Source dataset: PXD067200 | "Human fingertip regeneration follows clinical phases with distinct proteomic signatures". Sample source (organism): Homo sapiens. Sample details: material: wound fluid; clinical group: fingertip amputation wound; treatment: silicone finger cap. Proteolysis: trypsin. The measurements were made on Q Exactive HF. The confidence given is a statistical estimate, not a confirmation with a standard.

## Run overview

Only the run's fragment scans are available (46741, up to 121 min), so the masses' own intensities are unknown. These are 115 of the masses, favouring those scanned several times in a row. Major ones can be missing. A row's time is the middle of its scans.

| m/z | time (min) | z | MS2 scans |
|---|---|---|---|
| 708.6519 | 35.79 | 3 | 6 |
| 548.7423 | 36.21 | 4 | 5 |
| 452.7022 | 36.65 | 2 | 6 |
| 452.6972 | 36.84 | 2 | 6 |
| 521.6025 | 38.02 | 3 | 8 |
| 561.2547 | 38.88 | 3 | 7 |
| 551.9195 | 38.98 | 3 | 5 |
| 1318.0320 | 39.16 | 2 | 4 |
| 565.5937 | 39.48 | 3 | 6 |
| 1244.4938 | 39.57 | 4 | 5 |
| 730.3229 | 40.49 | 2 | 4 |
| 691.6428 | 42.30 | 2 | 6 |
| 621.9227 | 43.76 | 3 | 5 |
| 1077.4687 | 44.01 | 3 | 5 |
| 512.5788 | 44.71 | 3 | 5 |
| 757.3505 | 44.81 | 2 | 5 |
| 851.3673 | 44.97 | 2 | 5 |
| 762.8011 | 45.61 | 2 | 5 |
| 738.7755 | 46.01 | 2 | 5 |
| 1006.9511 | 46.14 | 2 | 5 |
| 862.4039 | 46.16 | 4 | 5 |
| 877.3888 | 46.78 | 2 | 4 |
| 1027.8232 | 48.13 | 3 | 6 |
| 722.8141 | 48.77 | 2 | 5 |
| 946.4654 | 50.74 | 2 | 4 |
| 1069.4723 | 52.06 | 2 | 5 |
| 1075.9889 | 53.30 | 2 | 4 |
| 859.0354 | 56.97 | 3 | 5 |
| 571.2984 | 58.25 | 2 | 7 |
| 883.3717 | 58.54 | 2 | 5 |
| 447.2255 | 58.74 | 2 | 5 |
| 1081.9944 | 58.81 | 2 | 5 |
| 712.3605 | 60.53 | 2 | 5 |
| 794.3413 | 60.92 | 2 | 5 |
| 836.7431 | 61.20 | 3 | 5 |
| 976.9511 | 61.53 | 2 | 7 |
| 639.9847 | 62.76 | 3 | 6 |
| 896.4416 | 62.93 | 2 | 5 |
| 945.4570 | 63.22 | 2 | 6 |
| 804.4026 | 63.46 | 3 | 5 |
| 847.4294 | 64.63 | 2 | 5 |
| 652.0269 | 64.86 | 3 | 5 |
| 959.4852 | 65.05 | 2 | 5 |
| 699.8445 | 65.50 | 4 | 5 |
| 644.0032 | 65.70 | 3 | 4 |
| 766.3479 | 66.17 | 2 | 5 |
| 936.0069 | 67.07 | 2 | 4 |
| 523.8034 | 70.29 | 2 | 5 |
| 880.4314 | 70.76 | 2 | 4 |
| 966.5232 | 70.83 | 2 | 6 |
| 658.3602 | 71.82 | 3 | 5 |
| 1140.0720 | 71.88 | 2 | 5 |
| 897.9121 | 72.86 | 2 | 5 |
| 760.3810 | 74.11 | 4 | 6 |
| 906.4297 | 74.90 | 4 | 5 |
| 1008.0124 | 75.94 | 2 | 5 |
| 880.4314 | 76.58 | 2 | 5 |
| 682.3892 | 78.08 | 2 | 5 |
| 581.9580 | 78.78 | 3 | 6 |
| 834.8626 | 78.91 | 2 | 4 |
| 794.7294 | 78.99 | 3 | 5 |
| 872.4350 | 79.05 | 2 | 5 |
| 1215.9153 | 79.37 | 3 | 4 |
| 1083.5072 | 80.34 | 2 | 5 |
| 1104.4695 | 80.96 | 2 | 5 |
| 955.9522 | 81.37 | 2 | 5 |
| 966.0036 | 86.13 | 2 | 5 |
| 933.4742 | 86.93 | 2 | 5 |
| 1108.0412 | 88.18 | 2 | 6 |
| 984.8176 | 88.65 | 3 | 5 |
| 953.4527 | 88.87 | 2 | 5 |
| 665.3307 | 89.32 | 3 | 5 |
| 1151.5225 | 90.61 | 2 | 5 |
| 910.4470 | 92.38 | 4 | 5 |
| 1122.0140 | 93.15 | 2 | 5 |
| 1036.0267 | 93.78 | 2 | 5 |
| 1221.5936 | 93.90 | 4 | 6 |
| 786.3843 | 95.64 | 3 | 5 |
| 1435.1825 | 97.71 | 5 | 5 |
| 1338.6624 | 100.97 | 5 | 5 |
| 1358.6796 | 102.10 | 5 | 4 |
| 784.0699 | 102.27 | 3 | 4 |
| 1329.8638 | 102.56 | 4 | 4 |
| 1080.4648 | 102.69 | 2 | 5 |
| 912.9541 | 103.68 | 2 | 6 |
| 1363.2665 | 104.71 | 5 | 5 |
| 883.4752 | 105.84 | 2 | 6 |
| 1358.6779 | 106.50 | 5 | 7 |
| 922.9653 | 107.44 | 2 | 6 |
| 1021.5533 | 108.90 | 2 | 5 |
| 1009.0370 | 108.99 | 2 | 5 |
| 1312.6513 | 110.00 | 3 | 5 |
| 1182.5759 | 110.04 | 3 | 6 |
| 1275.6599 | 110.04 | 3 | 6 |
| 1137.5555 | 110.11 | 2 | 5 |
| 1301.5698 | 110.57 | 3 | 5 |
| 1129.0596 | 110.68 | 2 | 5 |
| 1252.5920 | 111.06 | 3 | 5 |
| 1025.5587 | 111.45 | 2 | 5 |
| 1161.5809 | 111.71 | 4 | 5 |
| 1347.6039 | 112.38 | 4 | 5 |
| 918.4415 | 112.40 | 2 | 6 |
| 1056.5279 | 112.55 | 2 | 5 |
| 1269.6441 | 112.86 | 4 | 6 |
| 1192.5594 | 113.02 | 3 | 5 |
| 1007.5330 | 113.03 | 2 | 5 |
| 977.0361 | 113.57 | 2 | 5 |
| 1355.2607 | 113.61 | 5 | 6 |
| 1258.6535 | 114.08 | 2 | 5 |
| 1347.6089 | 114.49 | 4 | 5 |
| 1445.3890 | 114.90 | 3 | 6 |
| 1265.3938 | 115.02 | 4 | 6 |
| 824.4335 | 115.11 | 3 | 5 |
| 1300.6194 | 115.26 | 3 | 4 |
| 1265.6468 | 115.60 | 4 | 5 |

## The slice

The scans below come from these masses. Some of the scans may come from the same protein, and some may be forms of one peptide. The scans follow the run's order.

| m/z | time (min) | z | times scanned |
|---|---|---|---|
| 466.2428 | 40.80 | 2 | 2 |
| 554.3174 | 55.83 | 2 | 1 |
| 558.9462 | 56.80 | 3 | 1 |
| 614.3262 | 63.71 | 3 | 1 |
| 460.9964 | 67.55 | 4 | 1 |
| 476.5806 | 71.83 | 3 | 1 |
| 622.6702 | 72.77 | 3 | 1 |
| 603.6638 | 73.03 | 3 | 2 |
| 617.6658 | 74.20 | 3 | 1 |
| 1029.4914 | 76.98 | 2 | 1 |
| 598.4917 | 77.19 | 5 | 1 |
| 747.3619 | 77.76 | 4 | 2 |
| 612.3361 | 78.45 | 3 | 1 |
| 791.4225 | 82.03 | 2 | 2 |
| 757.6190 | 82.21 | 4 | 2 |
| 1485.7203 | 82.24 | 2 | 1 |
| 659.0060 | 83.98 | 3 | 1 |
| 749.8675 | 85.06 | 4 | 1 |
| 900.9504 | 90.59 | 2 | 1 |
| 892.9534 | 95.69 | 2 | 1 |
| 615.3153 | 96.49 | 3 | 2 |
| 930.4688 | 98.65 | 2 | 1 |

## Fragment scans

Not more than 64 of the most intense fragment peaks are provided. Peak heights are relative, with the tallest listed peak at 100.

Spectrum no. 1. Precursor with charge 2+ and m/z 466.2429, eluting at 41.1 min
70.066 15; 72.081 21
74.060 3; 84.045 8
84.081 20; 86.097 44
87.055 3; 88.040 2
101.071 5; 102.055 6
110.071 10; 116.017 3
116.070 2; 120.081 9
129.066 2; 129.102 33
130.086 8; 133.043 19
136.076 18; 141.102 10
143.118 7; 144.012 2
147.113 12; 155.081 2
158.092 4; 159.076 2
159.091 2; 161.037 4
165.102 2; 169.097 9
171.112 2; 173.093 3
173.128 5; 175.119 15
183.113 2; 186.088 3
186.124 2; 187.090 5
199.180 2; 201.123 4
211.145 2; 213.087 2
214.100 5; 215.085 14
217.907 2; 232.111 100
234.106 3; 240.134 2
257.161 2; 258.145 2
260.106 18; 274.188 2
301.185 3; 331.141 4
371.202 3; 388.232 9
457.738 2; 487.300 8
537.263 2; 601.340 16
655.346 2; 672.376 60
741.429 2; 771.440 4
Peak annotations: {"imm. V": 72.081, "imm. N": 87.055, "a1": 133.043, "int. VA-CO": 143.118, "y1-NH3": 158.092, "int. VA": 171.112, "y1": 175.119, "int. AN": 186.088, "a2": 232.111, "y2-NH3": 257.161, "b2": 260.106, "y2": 274.188, "b3": 331.141, "y3-NH3": 371.202, "y3": 388.232, "parent-NH3++": 457.738, "y4": 487.300, "y5": 601.340, "y6-NH3": 655.346, "y6": 672.376, "y7": 771.440}
Peptide candidates:
* C[+57.0215]VANVNVR - 0.99
From: Neutrophil elastase (ELANE, P08246)

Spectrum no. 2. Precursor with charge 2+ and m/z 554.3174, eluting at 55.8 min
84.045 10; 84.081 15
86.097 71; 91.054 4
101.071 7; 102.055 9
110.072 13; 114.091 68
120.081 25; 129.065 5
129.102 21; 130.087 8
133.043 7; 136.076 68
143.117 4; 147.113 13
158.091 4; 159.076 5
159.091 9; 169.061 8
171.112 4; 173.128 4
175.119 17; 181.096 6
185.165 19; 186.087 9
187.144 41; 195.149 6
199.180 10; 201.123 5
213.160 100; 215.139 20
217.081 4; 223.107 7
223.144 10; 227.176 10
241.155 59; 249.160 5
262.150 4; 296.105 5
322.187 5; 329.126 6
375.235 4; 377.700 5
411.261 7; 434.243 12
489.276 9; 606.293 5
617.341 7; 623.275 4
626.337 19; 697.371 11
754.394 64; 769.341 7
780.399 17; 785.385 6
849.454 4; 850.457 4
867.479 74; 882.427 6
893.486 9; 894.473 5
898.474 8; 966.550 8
Peak annotations: {"imm. L/I": 86.097, "int. GA-CO": 101.071, "imm. H": 110.072, "a1": 114.091, "int. GA": 129.065, "int. LG-CO": 143.117, "y1-NH3": 158.091, "int. LG": 171.112, "int. LS-CO": 173.128, "y1": 175.119, "int. LS": 201.123, "a2": 213.160, "b2-H2O": 223.144, "b2": 241.155, "y2": 262.150, "y3": 375.235, "y7++": 377.700, "b4": 411.261, "y8++": 434.243, "y4": 489.276, "y5": 626.337, "y6": 697.371, "y7": 754.394, "y8-NH3": 850.457, "y8": 867.479, "y9": 966.550}
Peptide candidates:
* [+42.0106]-VVLGAHNLSR - 0.75
* something else - 0.25
From: Neutrophil elastase (ELANE, P08246), if the peptide is right

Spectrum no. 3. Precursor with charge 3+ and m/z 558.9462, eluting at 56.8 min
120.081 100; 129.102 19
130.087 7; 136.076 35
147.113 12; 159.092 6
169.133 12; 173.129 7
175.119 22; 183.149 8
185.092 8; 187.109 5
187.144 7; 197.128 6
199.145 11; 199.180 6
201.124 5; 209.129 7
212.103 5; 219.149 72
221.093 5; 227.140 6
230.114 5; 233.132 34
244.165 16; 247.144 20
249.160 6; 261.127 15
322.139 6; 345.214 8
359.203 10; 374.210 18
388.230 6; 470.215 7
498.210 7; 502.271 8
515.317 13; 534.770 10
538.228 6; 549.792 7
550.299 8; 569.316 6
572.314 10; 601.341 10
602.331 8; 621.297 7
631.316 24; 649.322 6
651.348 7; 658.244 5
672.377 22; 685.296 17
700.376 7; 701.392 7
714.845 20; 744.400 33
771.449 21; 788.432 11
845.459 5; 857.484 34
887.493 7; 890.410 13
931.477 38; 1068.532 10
Compared with scan 1, the neutral mass is about 743.35 Da heavier. Shared peaks include scan 1's y1, y3, y5, y6 and y7.
Peak annotations: {"imm. F": 120.081, "y1": 175.119, "int. SAA-H2O": 212.103, "a2": 219.149, "int. SAA": 230.114, "b2": 247.144, "y3": 388.230, "y9++": 534.770, "y5": 601.341, "y12++": 649.322, "y6": 672.377, "y13++": 714.845, "y7": 771.449, "y8": 931.477, "y9": 1068.532}
Peptide candidates:
* FVMSAAHC[+57.0215]VANVNVR - 0.99
From: Neutrophil elastase (ELANE, P08246)

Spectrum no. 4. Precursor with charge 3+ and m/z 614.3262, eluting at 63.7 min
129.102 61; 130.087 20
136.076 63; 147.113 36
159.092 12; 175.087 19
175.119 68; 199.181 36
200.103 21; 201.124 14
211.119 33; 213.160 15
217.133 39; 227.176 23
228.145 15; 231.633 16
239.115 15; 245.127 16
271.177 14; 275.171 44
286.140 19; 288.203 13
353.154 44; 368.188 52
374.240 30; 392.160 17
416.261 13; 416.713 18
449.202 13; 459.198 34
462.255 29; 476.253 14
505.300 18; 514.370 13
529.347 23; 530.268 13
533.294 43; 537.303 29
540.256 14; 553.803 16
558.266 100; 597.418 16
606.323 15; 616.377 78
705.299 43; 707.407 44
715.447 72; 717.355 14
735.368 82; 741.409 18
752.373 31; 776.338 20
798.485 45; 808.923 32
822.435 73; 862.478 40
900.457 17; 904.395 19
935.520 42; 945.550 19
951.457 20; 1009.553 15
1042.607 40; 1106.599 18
Peak annotations: {"imm. W": 159.092, "y1": 175.119, "b2-NH3": 211.119, "b2": 228.145, "b4++": 231.633, "y2-NH3": 271.177, "y2": 288.203, "b6++": 368.188, "y3": 416.261, "b7++": 416.713, "b4": 462.255, "a5": 505.300, "y4": 529.347, "b5": 533.294, "y9++": 553.803, "y5": 616.377, "y6": 715.447, "b6-H2O": 717.355, "b6": 735.368, "y7-CH4SO": 798.485, "y7": 862.478, "y8-CH4SO": 945.550, "y8": 1009.553, "y9-CH4SO": 1042.607, "y9": 1106.599}
Peptide candidates:
* ARPHAW[+15.9949]PFM[+15.9949]VSLQLR - 0.90
From: Neutrophil elastase (ELANE, P08246)

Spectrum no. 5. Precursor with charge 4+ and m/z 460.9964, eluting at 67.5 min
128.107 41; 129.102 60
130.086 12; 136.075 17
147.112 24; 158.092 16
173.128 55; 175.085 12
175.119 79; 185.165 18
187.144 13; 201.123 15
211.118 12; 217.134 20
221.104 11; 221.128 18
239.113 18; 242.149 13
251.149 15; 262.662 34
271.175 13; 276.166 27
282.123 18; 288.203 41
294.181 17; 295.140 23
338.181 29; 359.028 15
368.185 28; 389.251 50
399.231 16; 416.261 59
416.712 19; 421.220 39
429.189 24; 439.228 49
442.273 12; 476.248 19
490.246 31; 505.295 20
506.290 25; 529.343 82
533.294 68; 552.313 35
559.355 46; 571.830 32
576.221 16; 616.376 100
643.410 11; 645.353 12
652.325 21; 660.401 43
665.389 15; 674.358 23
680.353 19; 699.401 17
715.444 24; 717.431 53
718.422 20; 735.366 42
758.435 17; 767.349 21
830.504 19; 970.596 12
Same neutral mass as scan 4, at another charge, but 4 min later. Recurring here: scan 4's b6++, b7++, y1, y2, y3, y4, y5 and y6.
Peak annotations: {"y1-NH3": 158.092, "y1": 175.119, "b2-NH3": 211.118, "y2-NH3": 271.175, "y2": 288.203, "b6++": 368.185, "y3-NH3": 399.231, "y3": 416.261, "b7++": 416.712, "b8++": 490.246, "a5": 505.295, "y4": 529.343, "b5": 533.294, "y5": 616.376, "y6": 715.444, "b6": 735.366}
Peptide candidates:
* ARPHAW[+15.9949]PFM[+15.9949]VSLQLR - 0.90
From: Neutrophil elastase (ELANE, P08246)

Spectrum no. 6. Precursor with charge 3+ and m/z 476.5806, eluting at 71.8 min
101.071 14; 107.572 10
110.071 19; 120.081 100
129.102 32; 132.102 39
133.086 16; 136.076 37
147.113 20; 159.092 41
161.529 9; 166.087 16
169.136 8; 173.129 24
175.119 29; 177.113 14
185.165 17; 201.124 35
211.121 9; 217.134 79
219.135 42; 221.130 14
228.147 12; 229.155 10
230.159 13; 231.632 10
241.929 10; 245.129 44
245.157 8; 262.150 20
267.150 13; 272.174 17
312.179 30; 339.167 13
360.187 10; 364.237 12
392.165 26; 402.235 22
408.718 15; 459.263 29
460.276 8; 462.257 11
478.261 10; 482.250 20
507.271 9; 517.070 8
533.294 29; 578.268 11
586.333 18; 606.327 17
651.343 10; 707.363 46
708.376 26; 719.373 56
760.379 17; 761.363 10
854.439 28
Relative to scan 4, the neutral mass is about 413.24 Da lighter. Shared peaks include scan 4's b2, b4, b4++ and b5.
Peak annotations: {"imm. H": 110.071, "imm. F": 120.081, "y1": 132.102, "imm. W": 159.092, "y2-H2O": 201.124, "b2-NH3": 211.121, "y2": 219.135, "b2": 228.147, "b4++": 231.632, "b5++": 267.150, "b6++": 360.187, "int. PFM[+15.9949]": 392.165, "b7++": 408.718, "b4": 462.257, "b8++": 482.250, "b5": 533.294, "int. PFM[+15.9949]VS": 578.268, "b6": 719.373}
Peptide candidates:
* ARPHAWPFM[+15.9949]VSL - 0.99
From: Neutrophil elastase (ELANE, P08246)

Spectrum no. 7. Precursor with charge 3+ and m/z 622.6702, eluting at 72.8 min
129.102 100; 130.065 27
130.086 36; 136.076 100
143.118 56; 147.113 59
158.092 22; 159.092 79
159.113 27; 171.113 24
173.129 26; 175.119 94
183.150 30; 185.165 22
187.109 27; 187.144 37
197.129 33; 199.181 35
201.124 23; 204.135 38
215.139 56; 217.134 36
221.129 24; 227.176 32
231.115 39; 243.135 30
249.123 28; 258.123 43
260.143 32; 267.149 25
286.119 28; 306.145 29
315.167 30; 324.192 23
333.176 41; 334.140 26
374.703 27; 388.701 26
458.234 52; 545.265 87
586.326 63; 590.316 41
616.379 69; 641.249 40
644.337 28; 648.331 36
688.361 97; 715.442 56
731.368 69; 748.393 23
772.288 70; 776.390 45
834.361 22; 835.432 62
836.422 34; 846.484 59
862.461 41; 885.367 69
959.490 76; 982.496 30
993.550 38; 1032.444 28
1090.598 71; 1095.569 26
Compared with scan 4, the neutral mass is about 25.03 Da heavier. Recurring here: that scan's y1, y5 and y6.
Peak annotations: {"y1-NH3": 158.092, "imm. W": 159.092, "y1": 175.119, "b4++": 260.143, "b6++": 388.701, "b5": 590.316, "y5": 616.379, "y6": 715.442, "a6": 748.393, "b6": 776.390, "y7": 846.484, "y8": 993.550, "y9": 1090.598}
Peptide candidates:
* ARPH[+57.0215]AWPFMVSLQLR - 0.55
* [+57.0215]-ARPHAWPFMVSLQLR - 0.15
* something else - 0.30
From: Neutrophil elastase (ELANE, P08246), if the peptide is right

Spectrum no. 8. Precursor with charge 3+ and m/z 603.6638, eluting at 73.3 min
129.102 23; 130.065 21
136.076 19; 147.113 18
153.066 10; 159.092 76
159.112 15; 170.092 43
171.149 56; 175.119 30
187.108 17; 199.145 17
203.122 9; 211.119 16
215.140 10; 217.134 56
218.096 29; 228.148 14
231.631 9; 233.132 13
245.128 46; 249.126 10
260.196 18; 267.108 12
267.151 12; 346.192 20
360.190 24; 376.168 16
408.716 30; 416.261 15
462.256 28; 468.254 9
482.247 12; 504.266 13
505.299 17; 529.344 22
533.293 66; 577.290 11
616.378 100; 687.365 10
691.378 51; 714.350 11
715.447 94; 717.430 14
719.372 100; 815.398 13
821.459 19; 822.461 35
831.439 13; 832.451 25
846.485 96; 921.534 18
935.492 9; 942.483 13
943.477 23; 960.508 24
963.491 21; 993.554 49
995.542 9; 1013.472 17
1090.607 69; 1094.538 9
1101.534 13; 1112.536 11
Relative to scan 5, the neutral mass is about 31.99 Da lighter. The peaks in common include scan 5's b5, y1, y3, y4, y5 and y6.
Peak annotations: {"imm. W": 159.092, "int. VS-CO": 159.112, "y1": 175.119, "int. VS": 187.108, "b2-NH3": 211.119, "int. PF-CO": 217.134, "b2": 228.148, "b4++": 231.631, "int. PF": 245.128, "b5++": 267.151, "b6++": 360.190, "int. PFM": 376.168, "b7++": 408.716, "y3": 416.261, "b4": 462.256, "b8++": 482.247, "a5": 505.299, "y4": 529.344, "b5": 533.293, "y5": 616.378, "a6": 691.378, "y6": 715.447, "b6": 719.372, "y7": 846.485, "b8": 963.491, "y8": 993.554, "y9": 1090.607, "b9": 1094.538}
Peptide candidates:
* ARPHAWPFMVSLQLR - 0.99
From: Neutrophil elastase (ELANE, P08246)

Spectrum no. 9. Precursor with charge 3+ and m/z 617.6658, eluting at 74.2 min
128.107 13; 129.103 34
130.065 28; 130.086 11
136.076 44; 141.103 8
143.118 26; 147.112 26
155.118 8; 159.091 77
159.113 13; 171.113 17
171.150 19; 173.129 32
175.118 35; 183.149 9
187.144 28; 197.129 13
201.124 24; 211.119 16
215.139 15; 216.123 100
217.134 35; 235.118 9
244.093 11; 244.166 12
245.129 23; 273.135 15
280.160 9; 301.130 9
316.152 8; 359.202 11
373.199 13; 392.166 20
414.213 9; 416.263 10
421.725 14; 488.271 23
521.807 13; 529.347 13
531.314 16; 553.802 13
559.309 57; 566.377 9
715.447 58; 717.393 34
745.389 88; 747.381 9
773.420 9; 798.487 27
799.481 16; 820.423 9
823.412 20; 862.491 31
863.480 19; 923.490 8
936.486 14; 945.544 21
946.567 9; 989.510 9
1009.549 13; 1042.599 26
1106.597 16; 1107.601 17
Relative to scan 4, the neutral mass is about 10.02 Da heavier. Recurring here: that scan's y1, y3, y4, y6, y7, y8, y9 and y9++. Shifted by that mass, divided by the ion's charge: scan 4's b6 to 745.389, b6++ to 373.199, b7++ to 421.725.
Peak annotations: {"imm. W": 159.091, "y1": 175.118, "b5++": 280.160, "b6++": 373.199, "int. PFM[+15.9949]": 392.166, "y3": 416.263, "b7++": 421.725, "b4": 488.271, "y9-CH4SO++": 521.807, "y4": 529.347, "a5": 531.314, "y9++": 553.802, "b5": 559.309, "y6": 715.447, "a6": 717.393, "b6": 745.389, "y7-CH4SO": 798.487, "y7": 862.491, "b8": 989.510, "y8": 1009.549, "y9-CH4SO": 1042.599, "y9": 1106.597, "y9 isotope": 1107.601}
Peptide candidates:
* [+26.0157]-ARPHAWPFM[+15.9949]VSLQLR - 0.70
* something else - 0.30
From: Neutrophil elastase (ELANE, P08246), if the peptide is right

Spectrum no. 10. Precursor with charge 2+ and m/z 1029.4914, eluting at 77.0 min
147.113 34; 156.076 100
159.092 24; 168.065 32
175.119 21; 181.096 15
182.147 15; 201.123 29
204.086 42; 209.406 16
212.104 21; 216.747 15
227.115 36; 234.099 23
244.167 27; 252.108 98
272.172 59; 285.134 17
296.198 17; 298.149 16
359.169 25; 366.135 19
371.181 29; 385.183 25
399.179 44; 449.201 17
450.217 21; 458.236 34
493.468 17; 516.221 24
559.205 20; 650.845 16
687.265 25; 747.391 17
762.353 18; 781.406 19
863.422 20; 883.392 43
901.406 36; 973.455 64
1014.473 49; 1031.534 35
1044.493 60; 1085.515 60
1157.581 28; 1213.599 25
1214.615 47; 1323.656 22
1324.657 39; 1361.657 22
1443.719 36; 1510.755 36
Peak annotations: {"y1": 156.076, "int. PN": 212.104, "y2": 227.115, "b3-H2O": 234.099, "b3": 252.108, "int. HF": 285.134, "y3": 298.149, "int. PNF": 359.169, "a4": 371.181, "y4": 385.183, "b4": 399.179, "int. PNFV": 458.236, "y5": 516.221, "b5": 559.205, "b7": 687.265, "y7": 762.353, "b9-H2O": 883.392, "b9": 901.406, "y9": 973.455, "b10": 1014.473, "y10": 1044.493, "b11": 1085.515, "y11": 1157.581}
Peptide candidates:
* GGHFC[+57.0215]GATLIAPNFVMSAAH - 0.99
From: Neutrophil elastase (ELANE, P08246)

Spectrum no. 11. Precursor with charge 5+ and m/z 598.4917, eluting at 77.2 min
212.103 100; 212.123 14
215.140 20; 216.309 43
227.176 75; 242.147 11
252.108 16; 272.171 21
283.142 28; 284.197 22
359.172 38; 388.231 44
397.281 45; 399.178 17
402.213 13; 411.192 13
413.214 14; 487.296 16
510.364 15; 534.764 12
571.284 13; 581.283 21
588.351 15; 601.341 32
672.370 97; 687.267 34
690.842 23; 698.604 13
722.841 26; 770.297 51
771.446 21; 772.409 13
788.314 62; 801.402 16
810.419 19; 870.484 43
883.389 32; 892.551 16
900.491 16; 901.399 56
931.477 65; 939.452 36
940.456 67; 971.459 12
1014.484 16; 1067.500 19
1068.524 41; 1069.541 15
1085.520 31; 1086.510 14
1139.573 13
Peak annotations: {"int. PN": 212.103, "int. TL": 215.140, "int. LI": 227.176, "b3": 252.108, "int. APN": 283.142, "int. PNF": 359.172, "y3": 388.231, "b4": 399.178, "y4": 487.296, "y9++": 534.764, "y5": 601.341, "y6": 672.370, "b7": 687.267, "y13-CH4SO++": 690.842, "y13++": 722.841, "b8-H2O": 770.297, "y7": 771.446, "b8": 788.314, "b9-H2O": 883.389, "b9": 901.399, "y8": 931.477, "b10": 1014.484, "b11-H2O": 1067.500, "y9": 1068.524, "b11": 1085.520, "y10": 1139.573}
Peptide candidates:
* GGHFC[+57.0215]GATLIAPNFVM[+15.9949]SAAHC[+57.0215]VANVNVR at M+2 - 0.95
From: Neutrophil elastase (ELANE, P08246)

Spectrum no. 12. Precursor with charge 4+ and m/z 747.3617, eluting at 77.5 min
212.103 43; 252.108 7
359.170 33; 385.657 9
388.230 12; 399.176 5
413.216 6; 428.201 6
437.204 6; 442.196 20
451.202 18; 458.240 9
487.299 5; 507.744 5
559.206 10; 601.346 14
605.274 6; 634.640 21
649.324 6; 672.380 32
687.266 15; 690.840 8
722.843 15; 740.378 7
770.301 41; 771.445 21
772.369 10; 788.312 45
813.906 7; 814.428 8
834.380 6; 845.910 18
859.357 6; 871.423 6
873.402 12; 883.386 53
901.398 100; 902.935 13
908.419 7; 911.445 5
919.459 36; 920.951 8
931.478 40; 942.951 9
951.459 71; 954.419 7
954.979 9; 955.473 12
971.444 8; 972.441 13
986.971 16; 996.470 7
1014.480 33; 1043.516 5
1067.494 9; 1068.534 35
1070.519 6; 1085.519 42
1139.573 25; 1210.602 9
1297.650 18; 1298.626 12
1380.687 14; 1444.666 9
Against scan 10, this peptide measures about 928.45 Da heavier. Shared peaks include scan 10's b3, b4, b5, b7, b9, b10 and b11. Shifted by that mass: scan 10's y5 to 1444.666 (y13 here).
Peak annotations: {"int. PN": 212.103, "b3": 252.108, "int. PNF": 359.170, "b8-H2O++": 385.657, "y3": 388.230, "b4": 399.176, "b9-H2O++": 442.196, "b9++": 451.202, "int. PNFV": 458.240, "y4": 487.299, "b10++": 507.744, "b5": 559.206, "y5": 601.346, "int. PNFVM[+15.9949]": 605.274, "y17+++": 634.640, "y12++": 649.324, "y6": 672.380, "b7": 687.266, "y13-CH4SO++": 690.840, "y13++": 722.843, "y14-CH4SO++": 740.378, "b8-H2O": 770.301, "y7": 771.445, "y14++": 772.369, "b8": 788.312, "y15-CH4SO++": 813.906, "y15++": 845.910, "a9": 873.402, "b9-H2O": 883.386, "b9": 901.398, "y16++": 902.935, "y17-CH4SO++": 919.459, "y8": 931.478, "y17-NH3++": 942.951, "y17++": 951.459, "y18-CH4SO++": 954.979, "y18-CH4SO++ isotope": 955.473, "y18++": 986.971, "b10-H2O": 996.470, "b10": 1014.480, "y19++": 1043.516, "y9": 1068.534, "b11": 1085.519, "y10": 1139.573, "y11": 1210.602, "y12": 1297.650, "y13": 1444.666}
Peptide candidates:
* GGHFC[+57.0215]GATLIAPNFVM[+15.9949]SAAHC[+57.0215]VANVNVR - 0.99
From: Neutrophil elastase (ELANE, P08246)

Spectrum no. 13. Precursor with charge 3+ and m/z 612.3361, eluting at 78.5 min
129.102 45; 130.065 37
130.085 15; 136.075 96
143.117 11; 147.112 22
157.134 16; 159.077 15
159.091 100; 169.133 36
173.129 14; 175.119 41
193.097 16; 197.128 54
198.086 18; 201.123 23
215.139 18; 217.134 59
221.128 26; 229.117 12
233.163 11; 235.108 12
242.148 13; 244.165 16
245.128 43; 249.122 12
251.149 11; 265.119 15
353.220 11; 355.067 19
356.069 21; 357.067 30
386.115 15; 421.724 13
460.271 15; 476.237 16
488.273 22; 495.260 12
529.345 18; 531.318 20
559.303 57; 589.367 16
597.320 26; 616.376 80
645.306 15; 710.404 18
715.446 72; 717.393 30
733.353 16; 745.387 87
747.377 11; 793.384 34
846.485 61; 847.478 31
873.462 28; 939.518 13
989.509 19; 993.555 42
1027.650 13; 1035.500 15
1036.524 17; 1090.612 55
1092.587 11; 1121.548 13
Compared with scan 8, the neutral mass is about 26.02 Da heavier. The peaks in common include scan 8's y1, y4, y5, y6, y7, y8 and y9. Shifted by that mass, divided by the ion's charge: that scan's b4 to 488.273, b6 to 745.387, b7++ to 421.724, b8 to 989.509, b8++ to 495.260.
Peak annotations: {"imm. W": 159.091, "y1": 175.119, "b7++": 421.724, "b4": 488.273, "b8++": 495.260, "y4": 529.345, "y5": 616.376, "y6": 715.446, "a6": 717.393, "b6": 745.387, "y7": 846.485, "b8": 989.509, "y8": 993.555, "y9": 1090.612}
Peptide candidates:
* [+26.0157]-ARPHAWPFMVSLQLR - 0.80
* something else - 0.20
From: Neutrophil elastase (ELANE, P08246), if the peptide is right

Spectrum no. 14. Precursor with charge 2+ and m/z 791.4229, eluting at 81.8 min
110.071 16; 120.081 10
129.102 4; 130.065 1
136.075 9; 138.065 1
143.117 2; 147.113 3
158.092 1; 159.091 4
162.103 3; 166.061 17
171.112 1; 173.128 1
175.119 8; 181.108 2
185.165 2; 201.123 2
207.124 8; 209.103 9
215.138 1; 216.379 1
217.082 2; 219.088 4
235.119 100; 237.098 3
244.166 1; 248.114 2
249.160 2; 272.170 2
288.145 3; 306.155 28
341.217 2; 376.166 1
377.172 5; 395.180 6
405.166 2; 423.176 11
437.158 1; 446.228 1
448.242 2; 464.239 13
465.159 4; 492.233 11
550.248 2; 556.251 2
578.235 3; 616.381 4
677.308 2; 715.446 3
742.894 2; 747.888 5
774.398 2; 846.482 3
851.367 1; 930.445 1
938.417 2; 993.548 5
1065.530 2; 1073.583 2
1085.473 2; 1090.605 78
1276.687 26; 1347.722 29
Compared with scan 8, this peptide measures about 227.14 Da lighter. The peaks in common include that scan's y1, y5, y6, y7, y8 and y9. Shifted by that mass: that scan's b4 to 235.119 (b2 here), b5 to 306.155 (b3 here), b6 to 492.233 (b4 here).
Peak annotations: {"imm. H": 110.071, "imm. F": 120.081, "y1-NH3": 158.092, "imm. W": 159.091, "int. SL-CO": 173.128, "y1": 175.119, "int. HA-CO": 181.108, "int. SL": 201.123, "a2": 207.124, "int. HA": 209.103, "b2": 235.119, "b3-H2O": 288.145, "b3": 306.155, "int. PFM": 376.166, "int. HAW": 395.180, "a4": 464.239, "b4": 492.233, "y5": 616.381, "y6": 715.446, "y12++": 742.894, "y7": 846.482, "y8": 993.548, "y9-NH3": 1073.583, "y9": 1090.605, "y10": 1276.687, "y11": 1347.722}
Peptide candidates:
* PHAWPFMVSLQLR - 0.99
From: Neutrophil elastase (ELANE, P08246)

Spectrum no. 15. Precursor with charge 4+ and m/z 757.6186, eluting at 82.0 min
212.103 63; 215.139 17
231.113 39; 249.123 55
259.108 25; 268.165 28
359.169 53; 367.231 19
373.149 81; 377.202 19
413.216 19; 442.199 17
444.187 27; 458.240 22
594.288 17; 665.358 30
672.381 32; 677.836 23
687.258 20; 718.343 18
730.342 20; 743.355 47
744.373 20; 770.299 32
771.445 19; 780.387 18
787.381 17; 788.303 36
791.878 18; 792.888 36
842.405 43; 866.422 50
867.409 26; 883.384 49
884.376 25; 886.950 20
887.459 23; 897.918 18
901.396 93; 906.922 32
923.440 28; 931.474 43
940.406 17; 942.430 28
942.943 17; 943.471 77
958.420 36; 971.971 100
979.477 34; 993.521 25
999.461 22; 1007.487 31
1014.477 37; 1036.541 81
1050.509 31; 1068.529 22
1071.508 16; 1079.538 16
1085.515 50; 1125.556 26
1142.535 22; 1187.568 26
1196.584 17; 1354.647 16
Relative to scan 12, this peptide measures about 41.03 Da heavier. Recurring here: that scan's b7, b8, b9, b10, b11, y6, y7 and y8. Shifted by that mass, divided by the ion's charge: scan 12's y13++ to 743.355, y14++ to 792.888, y15++ to 866.422, y16++ to 923.440, y17++ to 971.971.
Peak annotations: {"int. PNF": 359.169, "b9-H2O++": 442.199, "int. PNFV": 458.240, "y6": 672.381, "y12++": 677.836, "b7": 687.258, "y13++": 743.355, "b8-H2O": 770.299, "y7": 771.445, "b8": 788.303, "y14++": 792.888, "y15++": 866.422, "b9-H2O": 883.384, "b9": 901.396, "y16++": 923.440, "y8": 931.474, "b19-H2O++": 942.943, "y17++": 971.971, "y18++": 1007.487, "b10": 1014.477, "b11": 1085.515, "y9": 1125.556, "y10": 1196.584, "y12": 1354.647}
Peptide candidates:
* GGHFC[+57.0215]GATLIAPNFVMSAAH[+57.0215]C[+57.0215]VANVNVR - 0.70
* something else - 0.30
From: Neutrophil elastase (ELANE, P08246), if the peptide is right

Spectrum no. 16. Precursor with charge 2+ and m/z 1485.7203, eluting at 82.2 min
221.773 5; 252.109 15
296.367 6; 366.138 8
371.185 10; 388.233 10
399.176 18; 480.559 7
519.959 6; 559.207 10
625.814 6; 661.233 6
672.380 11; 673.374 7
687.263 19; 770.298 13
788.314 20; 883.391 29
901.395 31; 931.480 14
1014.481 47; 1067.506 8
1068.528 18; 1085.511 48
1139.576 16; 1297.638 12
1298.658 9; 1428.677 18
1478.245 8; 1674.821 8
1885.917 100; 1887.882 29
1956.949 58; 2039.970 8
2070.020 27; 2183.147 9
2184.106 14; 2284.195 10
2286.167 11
Against scan 12, this peptide measures about 15.99 Da lighter. Recurring here: scan 12's b10, b11, y3, y6, y8, y9, y10 and y12. Shifted by that mass: scan 12's y13 to 1428.677.
Peak annotations: {"b3": 252.109, "y3": 388.233, "b4": 399.176, "b5": 559.207, "y6": 672.380, "b7": 687.263, "b8-H2O": 770.298, "b8": 788.314, "b9-H2O": 883.391, "b9": 901.395, "y8": 931.480, "b10": 1014.481, "b11-H2O": 1067.506, "y9": 1068.528, "b11": 1085.511, "y10": 1139.576, "y12": 1297.638, "y13": 1428.677, "y15": 1674.821, "y17": 1885.917, "y18": 1956.949, "b20": 2039.970, "y19": 2070.020, "y20": 2183.147, "y21": 2284.195}
Peptide candidates:
* GGHFC[+57.0215]GATLIAPNFVMSAAHC[+57.0215]VANVNVR - 0.99
From: Neutrophil elastase (ELANE, P08246)

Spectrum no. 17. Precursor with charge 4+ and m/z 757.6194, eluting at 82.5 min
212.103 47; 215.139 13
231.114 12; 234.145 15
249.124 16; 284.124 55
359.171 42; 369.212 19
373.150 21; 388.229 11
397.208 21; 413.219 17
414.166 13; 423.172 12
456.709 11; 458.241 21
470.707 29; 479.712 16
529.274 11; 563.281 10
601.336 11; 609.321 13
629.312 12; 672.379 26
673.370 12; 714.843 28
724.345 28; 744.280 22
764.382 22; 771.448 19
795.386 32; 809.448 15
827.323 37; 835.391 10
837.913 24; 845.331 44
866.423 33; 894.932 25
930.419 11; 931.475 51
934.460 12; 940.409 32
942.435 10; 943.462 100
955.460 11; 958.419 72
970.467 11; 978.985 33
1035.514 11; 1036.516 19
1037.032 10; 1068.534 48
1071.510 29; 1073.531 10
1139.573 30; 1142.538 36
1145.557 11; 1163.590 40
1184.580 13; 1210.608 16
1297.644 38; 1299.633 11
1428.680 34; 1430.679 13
Against scan 16, the neutral mass is about 57.02 Da heavier. Recurring here: that scan's y3, y6, y8, y9, y10, y12 and y13. Moved by the same mass: that scan's b7 to 744.280, b8 to 845.331, b9 to 958.419, b10 to 1071.510, b11 to 1142.538.
Peak annotations: {"int. PN": 212.103, "int. TL": 215.139, "int. VM": 231.114, "int. PNF": 359.171, "y3": 388.229, "b8-H2O++": 414.166, "b8++": 423.172, "int. PNFV": 458.241, "b9-H2O++": 470.707, "b9++": 479.712, "y5": 601.336, "y17+++": 629.312, "y6": 672.379, "y13++": 714.843, "b7": 744.280, "y14++": 764.382, "y7": 771.448, "b8-H2O": 827.323, "y15++": 837.913, "b8": 845.331, "y16++": 894.932, "a9": 930.419, "y8": 931.475, "y17-H2O++": 934.460, "b9-H2O": 940.409, "y17++": 943.462, "b9": 958.419, "y18-NH3++": 970.467, "y18++": 978.985, "y19++": 1035.514, "y9": 1068.534, "b10": 1071.510, "y10": 1139.573, "b11": 1142.538, "y11": 1210.608, "y12": 1297.644, "y13": 1428.680}
Peptide candidates:
* GGH[+57.0215]FC[+57.0215]GATLIAPNFVMSAAHC[+57.0215]VANVNVR - 0.70
* something else - 0.30
From: Neutrophil elastase (ELANE, P08246), if the peptide is right

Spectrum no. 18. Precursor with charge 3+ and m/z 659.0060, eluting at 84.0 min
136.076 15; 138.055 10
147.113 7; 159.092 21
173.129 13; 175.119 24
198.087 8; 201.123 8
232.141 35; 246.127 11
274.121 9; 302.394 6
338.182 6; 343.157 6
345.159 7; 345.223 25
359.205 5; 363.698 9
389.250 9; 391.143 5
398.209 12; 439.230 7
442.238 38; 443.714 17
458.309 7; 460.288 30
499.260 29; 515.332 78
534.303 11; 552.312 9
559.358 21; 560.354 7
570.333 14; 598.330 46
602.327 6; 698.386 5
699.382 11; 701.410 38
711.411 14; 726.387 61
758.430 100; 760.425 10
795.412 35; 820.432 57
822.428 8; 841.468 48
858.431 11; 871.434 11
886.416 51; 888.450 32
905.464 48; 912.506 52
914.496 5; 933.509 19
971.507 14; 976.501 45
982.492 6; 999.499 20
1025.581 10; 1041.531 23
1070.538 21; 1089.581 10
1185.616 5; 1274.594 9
Peak annotations: {"imm. W": 159.092, "y1": 175.119, "y2": 232.141, "int. C[+57.0215]L-CO": 246.127, "int. C[+57.0215]L": 274.121, "int. C[+57.0215]LA": 345.159, "y3": 345.223, "b7++": 363.698, "int. M[+15.9949]GW": 391.143, "b4": 442.238, "b8++": 443.714, "y4": 458.309, "b5": 499.260, "y5": 515.332, "a6": 570.333, "b6": 598.330, "y6": 701.410, "b7": 726.387, "y7": 758.430, "y8-CH4SO": 841.468, "b8": 886.416, "y8": 905.464, "y9-CH4SO": 912.506, "a9": 971.507, "y9": 976.501, "b9": 999.499, "y10-CH4SO": 1025.581, "b10": 1070.538, "y10": 1089.581, "y11-CH4SO": 1185.616, "b12": 1274.594}
Peptide candidates:
* RLGN[+0.9840]GVQC[+57.0215]LAM[+15.9949]GWGLLGR - 0.90
From: Neutrophil elastase (ELANE, P08246)

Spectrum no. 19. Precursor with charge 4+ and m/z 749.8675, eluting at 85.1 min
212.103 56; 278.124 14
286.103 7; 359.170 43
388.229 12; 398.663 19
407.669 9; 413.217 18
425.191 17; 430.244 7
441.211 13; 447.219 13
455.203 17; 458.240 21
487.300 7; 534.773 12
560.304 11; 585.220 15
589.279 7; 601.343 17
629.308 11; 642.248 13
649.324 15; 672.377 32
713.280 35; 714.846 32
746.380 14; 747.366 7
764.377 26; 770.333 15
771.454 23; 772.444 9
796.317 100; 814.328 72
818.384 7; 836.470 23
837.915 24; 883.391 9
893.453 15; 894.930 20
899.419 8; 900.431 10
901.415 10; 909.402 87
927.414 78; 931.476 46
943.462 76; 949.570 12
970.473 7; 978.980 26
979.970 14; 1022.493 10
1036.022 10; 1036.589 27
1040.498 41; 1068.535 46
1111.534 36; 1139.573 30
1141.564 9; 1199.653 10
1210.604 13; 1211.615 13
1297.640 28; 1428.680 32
Against scan 16, this peptide measures about 26.01 Da heavier. The peaks in common include scan 16's y3, y6, y8, y9, y10, y12 and y13. Moved by the same mass: scan 16's b3 to 278.124, b4 to 425.191, b5 to 585.220, b7 to 713.280, b8 to 814.328.
Peak annotations: {"int. PN": 212.103, "b3": 278.124, "int. PNF": 359.170, "y3": 388.229, "b8-H2O++": 398.663, "b8++": 407.669, "b4": 425.191, "b9-H2O++": 455.203, "int. PNFV": 458.240, "y4": 487.300, "y9++": 534.773, "b5": 585.220, "int. PNFVM": 589.279, "y5": 601.343, "y17+++": 629.308, "b6": 642.248, "y12++": 649.324, "y6": 672.377, "b7": 713.280, "y13++": 714.846, "y14++": 764.377, "y7": 771.454, "b8-H2O": 796.317, "b8": 814.328, "y15++": 837.915, "y16++": 894.930, "a9": 899.419, "b9-H2O": 909.402, "b9": 927.414, "y8": 931.476, "y17++": 943.462, "y18-NH3++": 970.473, "y18++": 978.980, "b10-H2O": 1022.493, "b10": 1040.498, "y9": 1068.535, "b11": 1111.534, "y10": 1139.573, "y11": 1210.604, "y11 isotope": 1211.615, "y12": 1297.640, "y13": 1428.680}
Peptide candidates:
* [+26.0157]-GGHFC[+57.0215]GATLIAPNFVMSAAHC[+57.0215]VANVNVR - 0.90
From: Neutrophil elastase (ELANE, P08246)

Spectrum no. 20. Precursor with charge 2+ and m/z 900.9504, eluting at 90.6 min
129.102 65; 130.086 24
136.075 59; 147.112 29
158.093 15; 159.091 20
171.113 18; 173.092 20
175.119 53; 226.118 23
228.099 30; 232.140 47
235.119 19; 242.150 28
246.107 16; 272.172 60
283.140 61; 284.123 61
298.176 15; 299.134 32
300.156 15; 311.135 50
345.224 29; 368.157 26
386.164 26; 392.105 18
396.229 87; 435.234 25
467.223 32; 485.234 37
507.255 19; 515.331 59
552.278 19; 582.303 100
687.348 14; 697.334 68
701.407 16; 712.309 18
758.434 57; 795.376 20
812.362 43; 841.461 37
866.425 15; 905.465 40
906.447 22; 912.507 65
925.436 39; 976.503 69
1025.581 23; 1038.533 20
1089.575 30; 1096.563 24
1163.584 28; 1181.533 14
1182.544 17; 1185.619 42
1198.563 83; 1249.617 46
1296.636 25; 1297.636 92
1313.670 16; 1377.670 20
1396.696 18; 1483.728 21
Against scan 18, the neutral mass is about 174.11 Da lighter. The peaks in common include scan 18's y1, y2, y3, y5, y6, y7, y8 and y9. Shifted by that mass: that scan's b7 to 552.278 (b6 here), b8 to 712.309 (b7 here).
Peak annotations: {"y1-NH3": 158.093, "imm. W": 159.091, "b2": 171.113, "y1": 175.119, "y2": 232.140, "int. GN[-17.0265]GV": 311.135, "y3": 345.224, "y5": 515.331, "b6": 552.278, "y6": 701.407, "b7": 712.309, "y7": 758.434, "y8": 905.465, "y9-CH4SO": 912.507, "y9": 976.503, "y11-CH4SO": 1185.619, "y11": 1249.617, "y12-CH4SO": 1313.670, "y12": 1377.670}
Peptide candidates:
* LGN[-17.0265]GVQC[+57.0215]LAM[+15.9949]GWGLLGR - 0.70
* something else - 0.30
From: Neutrophil elastase (ELANE, P08246), if the peptide is right

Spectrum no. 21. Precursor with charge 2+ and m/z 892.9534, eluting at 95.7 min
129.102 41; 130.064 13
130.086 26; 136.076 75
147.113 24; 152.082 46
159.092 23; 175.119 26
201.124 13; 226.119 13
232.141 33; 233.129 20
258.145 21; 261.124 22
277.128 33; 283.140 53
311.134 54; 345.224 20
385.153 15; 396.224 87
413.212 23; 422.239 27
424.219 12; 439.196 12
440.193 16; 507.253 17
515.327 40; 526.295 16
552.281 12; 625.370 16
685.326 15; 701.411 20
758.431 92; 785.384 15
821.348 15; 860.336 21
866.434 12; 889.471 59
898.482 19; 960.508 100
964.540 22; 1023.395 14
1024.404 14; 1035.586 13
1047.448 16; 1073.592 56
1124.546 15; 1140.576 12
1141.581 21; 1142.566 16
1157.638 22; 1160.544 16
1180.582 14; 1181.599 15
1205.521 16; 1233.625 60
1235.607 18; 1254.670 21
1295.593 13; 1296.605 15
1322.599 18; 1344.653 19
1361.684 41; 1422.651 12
Relative to scan 18, this peptide measures about 190.10 Da lighter. The peaks in common include scan 18's y1, y2, y3, y5, y6 and y7.
Peak annotations: {"imm. W": 159.092, "y1": 175.119, "y2": 232.141, "int. GN[-17.0265]GV": 311.134, "y3": 345.224, "a5": 396.224, "b5": 424.219, "y5": 515.327, "b6": 552.281, "y6": 701.411, "y7": 758.431, "y8": 889.471, "y9": 960.508, "y10": 1073.592, "y11": 1233.625, "y12-NH3": 1344.653, "y12": 1361.684}
Peptide candidates:
* LGN[-17.0265]GVQC[+57.0215]LAMGWGLLGR - 0.70
* something else - 0.30
From: Neutrophil elastase (ELANE, P08246), if the peptide is right

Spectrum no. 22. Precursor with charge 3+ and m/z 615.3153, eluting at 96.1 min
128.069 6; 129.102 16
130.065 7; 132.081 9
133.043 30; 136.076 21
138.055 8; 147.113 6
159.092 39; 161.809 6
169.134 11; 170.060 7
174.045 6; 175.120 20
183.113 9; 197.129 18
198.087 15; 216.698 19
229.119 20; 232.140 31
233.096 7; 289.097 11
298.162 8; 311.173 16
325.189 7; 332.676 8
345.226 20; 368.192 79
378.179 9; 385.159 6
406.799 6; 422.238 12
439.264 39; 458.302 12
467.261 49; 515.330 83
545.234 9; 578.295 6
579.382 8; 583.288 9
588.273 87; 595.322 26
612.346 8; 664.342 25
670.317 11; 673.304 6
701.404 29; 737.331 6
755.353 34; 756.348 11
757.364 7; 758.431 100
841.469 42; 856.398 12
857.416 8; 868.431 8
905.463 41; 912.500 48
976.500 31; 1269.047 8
Compared with scan 18, the neutral mass is about 131.07 Da lighter. The peaks in common include scan 18's y2, y3, y4, y5, y6, y7, y8 and y9. Moved by the same mass: scan 18's b4 to 311.173 (b3 here), b5 to 368.192 (b4 here), b6 to 467.261 (b5 here), b7 to 595.322 (b6 here), b8 to 755.353 (b7 here).
Peak annotations: {"imm. C(cam)": 133.043, "imm. W": 159.092, "a2": 169.134, "y1": 175.120, "b2": 197.129, "y2": 232.140, "int. QC[+57.0215]": 289.097, "b3": 311.173, "y3": 345.226, "b4": 368.192, "a5": 439.264, "y4": 458.302, "b5": 467.261, "y5": 515.330, "b6-NH3": 578.295, "b6": 595.322, "y6": 701.404, "b7-H2O": 737.331, "b7": 755.353, "y7": 758.431, "y8-CH4SO": 841.469, "b8": 868.431, "y8": 905.463, "y9-CH4SO": 912.500, "y9": 976.500}
Peptide candidates:
* [+26.0157]-LGNGVQC[+57.0215]LAM[+15.9949]GWGLLGR - 0.90
From: Neutrophil elastase (ELANE, P08246)

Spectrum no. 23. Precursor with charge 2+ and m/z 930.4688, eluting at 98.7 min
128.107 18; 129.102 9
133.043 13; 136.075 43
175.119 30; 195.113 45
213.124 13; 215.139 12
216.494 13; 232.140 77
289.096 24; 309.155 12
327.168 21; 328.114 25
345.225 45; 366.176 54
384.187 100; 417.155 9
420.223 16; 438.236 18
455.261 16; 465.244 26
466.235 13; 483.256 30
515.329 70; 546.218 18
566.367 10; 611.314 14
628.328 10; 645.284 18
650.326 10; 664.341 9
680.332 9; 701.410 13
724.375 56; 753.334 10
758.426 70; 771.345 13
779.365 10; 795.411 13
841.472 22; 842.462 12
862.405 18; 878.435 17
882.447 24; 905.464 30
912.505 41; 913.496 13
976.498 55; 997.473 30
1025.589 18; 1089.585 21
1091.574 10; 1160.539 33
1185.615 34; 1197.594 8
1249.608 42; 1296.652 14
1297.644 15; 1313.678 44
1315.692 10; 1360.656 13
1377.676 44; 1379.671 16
Relative to scan 22, this peptide measures about 16.00 Da heavier. Recurring here: that scan's y1, y2, y3, y5, y6, y7, y8 and y9. Shifted by that mass: that scan's b2 to 213.124, b3 to 327.168, b4 to 384.187, b5 to 483.256, b6 to 611.314.
Peak annotations: {"a1": 128.107, "imm. C(cam)": 133.043, "y1": 175.119, "b2-H2O": 195.113, "b2": 213.124, "y2": 232.140, "int. QC[+57.0215]": 289.096, "b3-H2O": 309.155, "b3": 327.168, "y3": 345.225, "b4-H2O": 366.176, "b4": 384.187, "a5": 455.261, "b5-H2O": 465.244, "b5": 483.256, "y5": 515.329, "b6": 611.314, "y6": 701.410, "b7-H2O": 753.334, "y7": 758.426, "b7": 771.345, "y8-CH4SO": 841.472, "y8": 905.464, "y9-CH4SO": 912.505, "y9": 976.498, "y10-CH4SO": 1025.589, "y10": 1089.585, "y11-CH4SO": 1185.615, "y11": 1249.608, "y12-CH4SO": 1313.678, "y12-NH3": 1360.656, "y12": 1377.676}
Peptide candidates:
* [+42.0106]-LGNGVQC[+57.0215]LAM[+15.9949]GWGLLGR - 0.60
* something else - 0.40
From: Neutrophil elastase (ELANE, P08246), if the peptide is right

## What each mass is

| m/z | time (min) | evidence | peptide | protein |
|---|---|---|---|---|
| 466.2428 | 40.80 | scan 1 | C[+57.0215]VANVNVR | ELANE |
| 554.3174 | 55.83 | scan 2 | [+42.0106]-VVLGAHNLSR (uncertain) | ELANE, if the peptide is right |
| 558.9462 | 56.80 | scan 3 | FVMSAAHC[+57.0215]VANVNVR | ELANE |
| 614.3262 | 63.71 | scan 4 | ARPHAW[+15.9949]PFM[+15.9949]VSLQLR | ELANE |
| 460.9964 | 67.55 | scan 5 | ARPHAW[+15.9949]PFM[+15.9949]VSLQLR | ELANE |
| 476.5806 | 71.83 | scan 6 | ARPHAWPFM[+15.9949]VSL | ELANE |
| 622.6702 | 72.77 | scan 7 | ARPH[+57.0215]AWPFMVSLQLR (uncertain) | ELANE, if the peptide is right |
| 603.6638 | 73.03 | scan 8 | ARPHAWPFMVSLQLR | ELANE |
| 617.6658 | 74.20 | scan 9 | [+26.0157]-ARPHAWPFM[+15.9949]VSLQLR (uncertain) | ELANE, if the peptide is right |
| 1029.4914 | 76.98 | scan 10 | GGHFC[+57.0215]GATLIAPNFVMSAAH | ELANE |
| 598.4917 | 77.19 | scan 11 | GGHFC[+57.0215]GATLIAPNFVM[+15.9949]SAAHC[+57.0215]VANVNVR at M+2 | ELANE |
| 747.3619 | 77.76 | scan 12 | GGHFC[+57.0215]GATLIAPNFVM[+15.9949]SAAHC[+57.0215]VANVNVR | ELANE |
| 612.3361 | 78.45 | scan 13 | [+26.0157]-ARPHAWPFMVSLQLR (uncertain) | ELANE, if the peptide is right |
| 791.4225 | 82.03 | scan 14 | PHAWPFMVSLQLR | ELANE |
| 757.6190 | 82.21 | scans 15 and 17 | GGHFC[+57.0215]GATLIAPNFVMSAAH[+57.0215]C[+57.0215]VANVNVR (uncertain) | ELANE, if the peptide is right |
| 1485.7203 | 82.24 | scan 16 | GGHFC[+57.0215]GATLIAPNFVMSAAHC[+57.0215]VANVNVR | ELANE |
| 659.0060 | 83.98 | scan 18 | RLGN[+0.9840]GVQC[+57.0215]LAM[+15.9949]GWGLLGR | ELANE |
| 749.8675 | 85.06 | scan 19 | [+26.0157]-GGHFC[+57.0215]GATLIAPNFVMSAAHC[+57.0215]VANVNVR | ELANE |
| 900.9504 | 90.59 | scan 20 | LGN[-17.0265]GVQC[+57.0215]LAM[+15.9949]GWGLLGR (uncertain) | ELANE, if the peptide is right |
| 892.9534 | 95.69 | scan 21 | LGN[-17.0265]GVQC[+57.0215]LAMGWGLLGR (uncertain) | ELANE, if the peptide is right |
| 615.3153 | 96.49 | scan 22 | [+26.0157]-LGNGVQC[+57.0215]LAM[+15.9949]GWGLLGR | ELANE |
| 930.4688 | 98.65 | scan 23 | [+42.0106]-LGNGVQC[+57.0215]LAM[+15.9949]GWGLLGR (uncertain) | ELANE, if the peptide is right |

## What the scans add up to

- Scans 1, 3, 4, 5, 6, 8, 10, 11, 12, 14, 16, 18, 19 and 22: 9 peptides of Neutrophil elastase (ELANE, P08246). These scans cover residues 36-78 and 144-161 of its 267 residues. Scans 2, 7, 9, 13, 15, 17, 20, 21 and 23 may belong here too.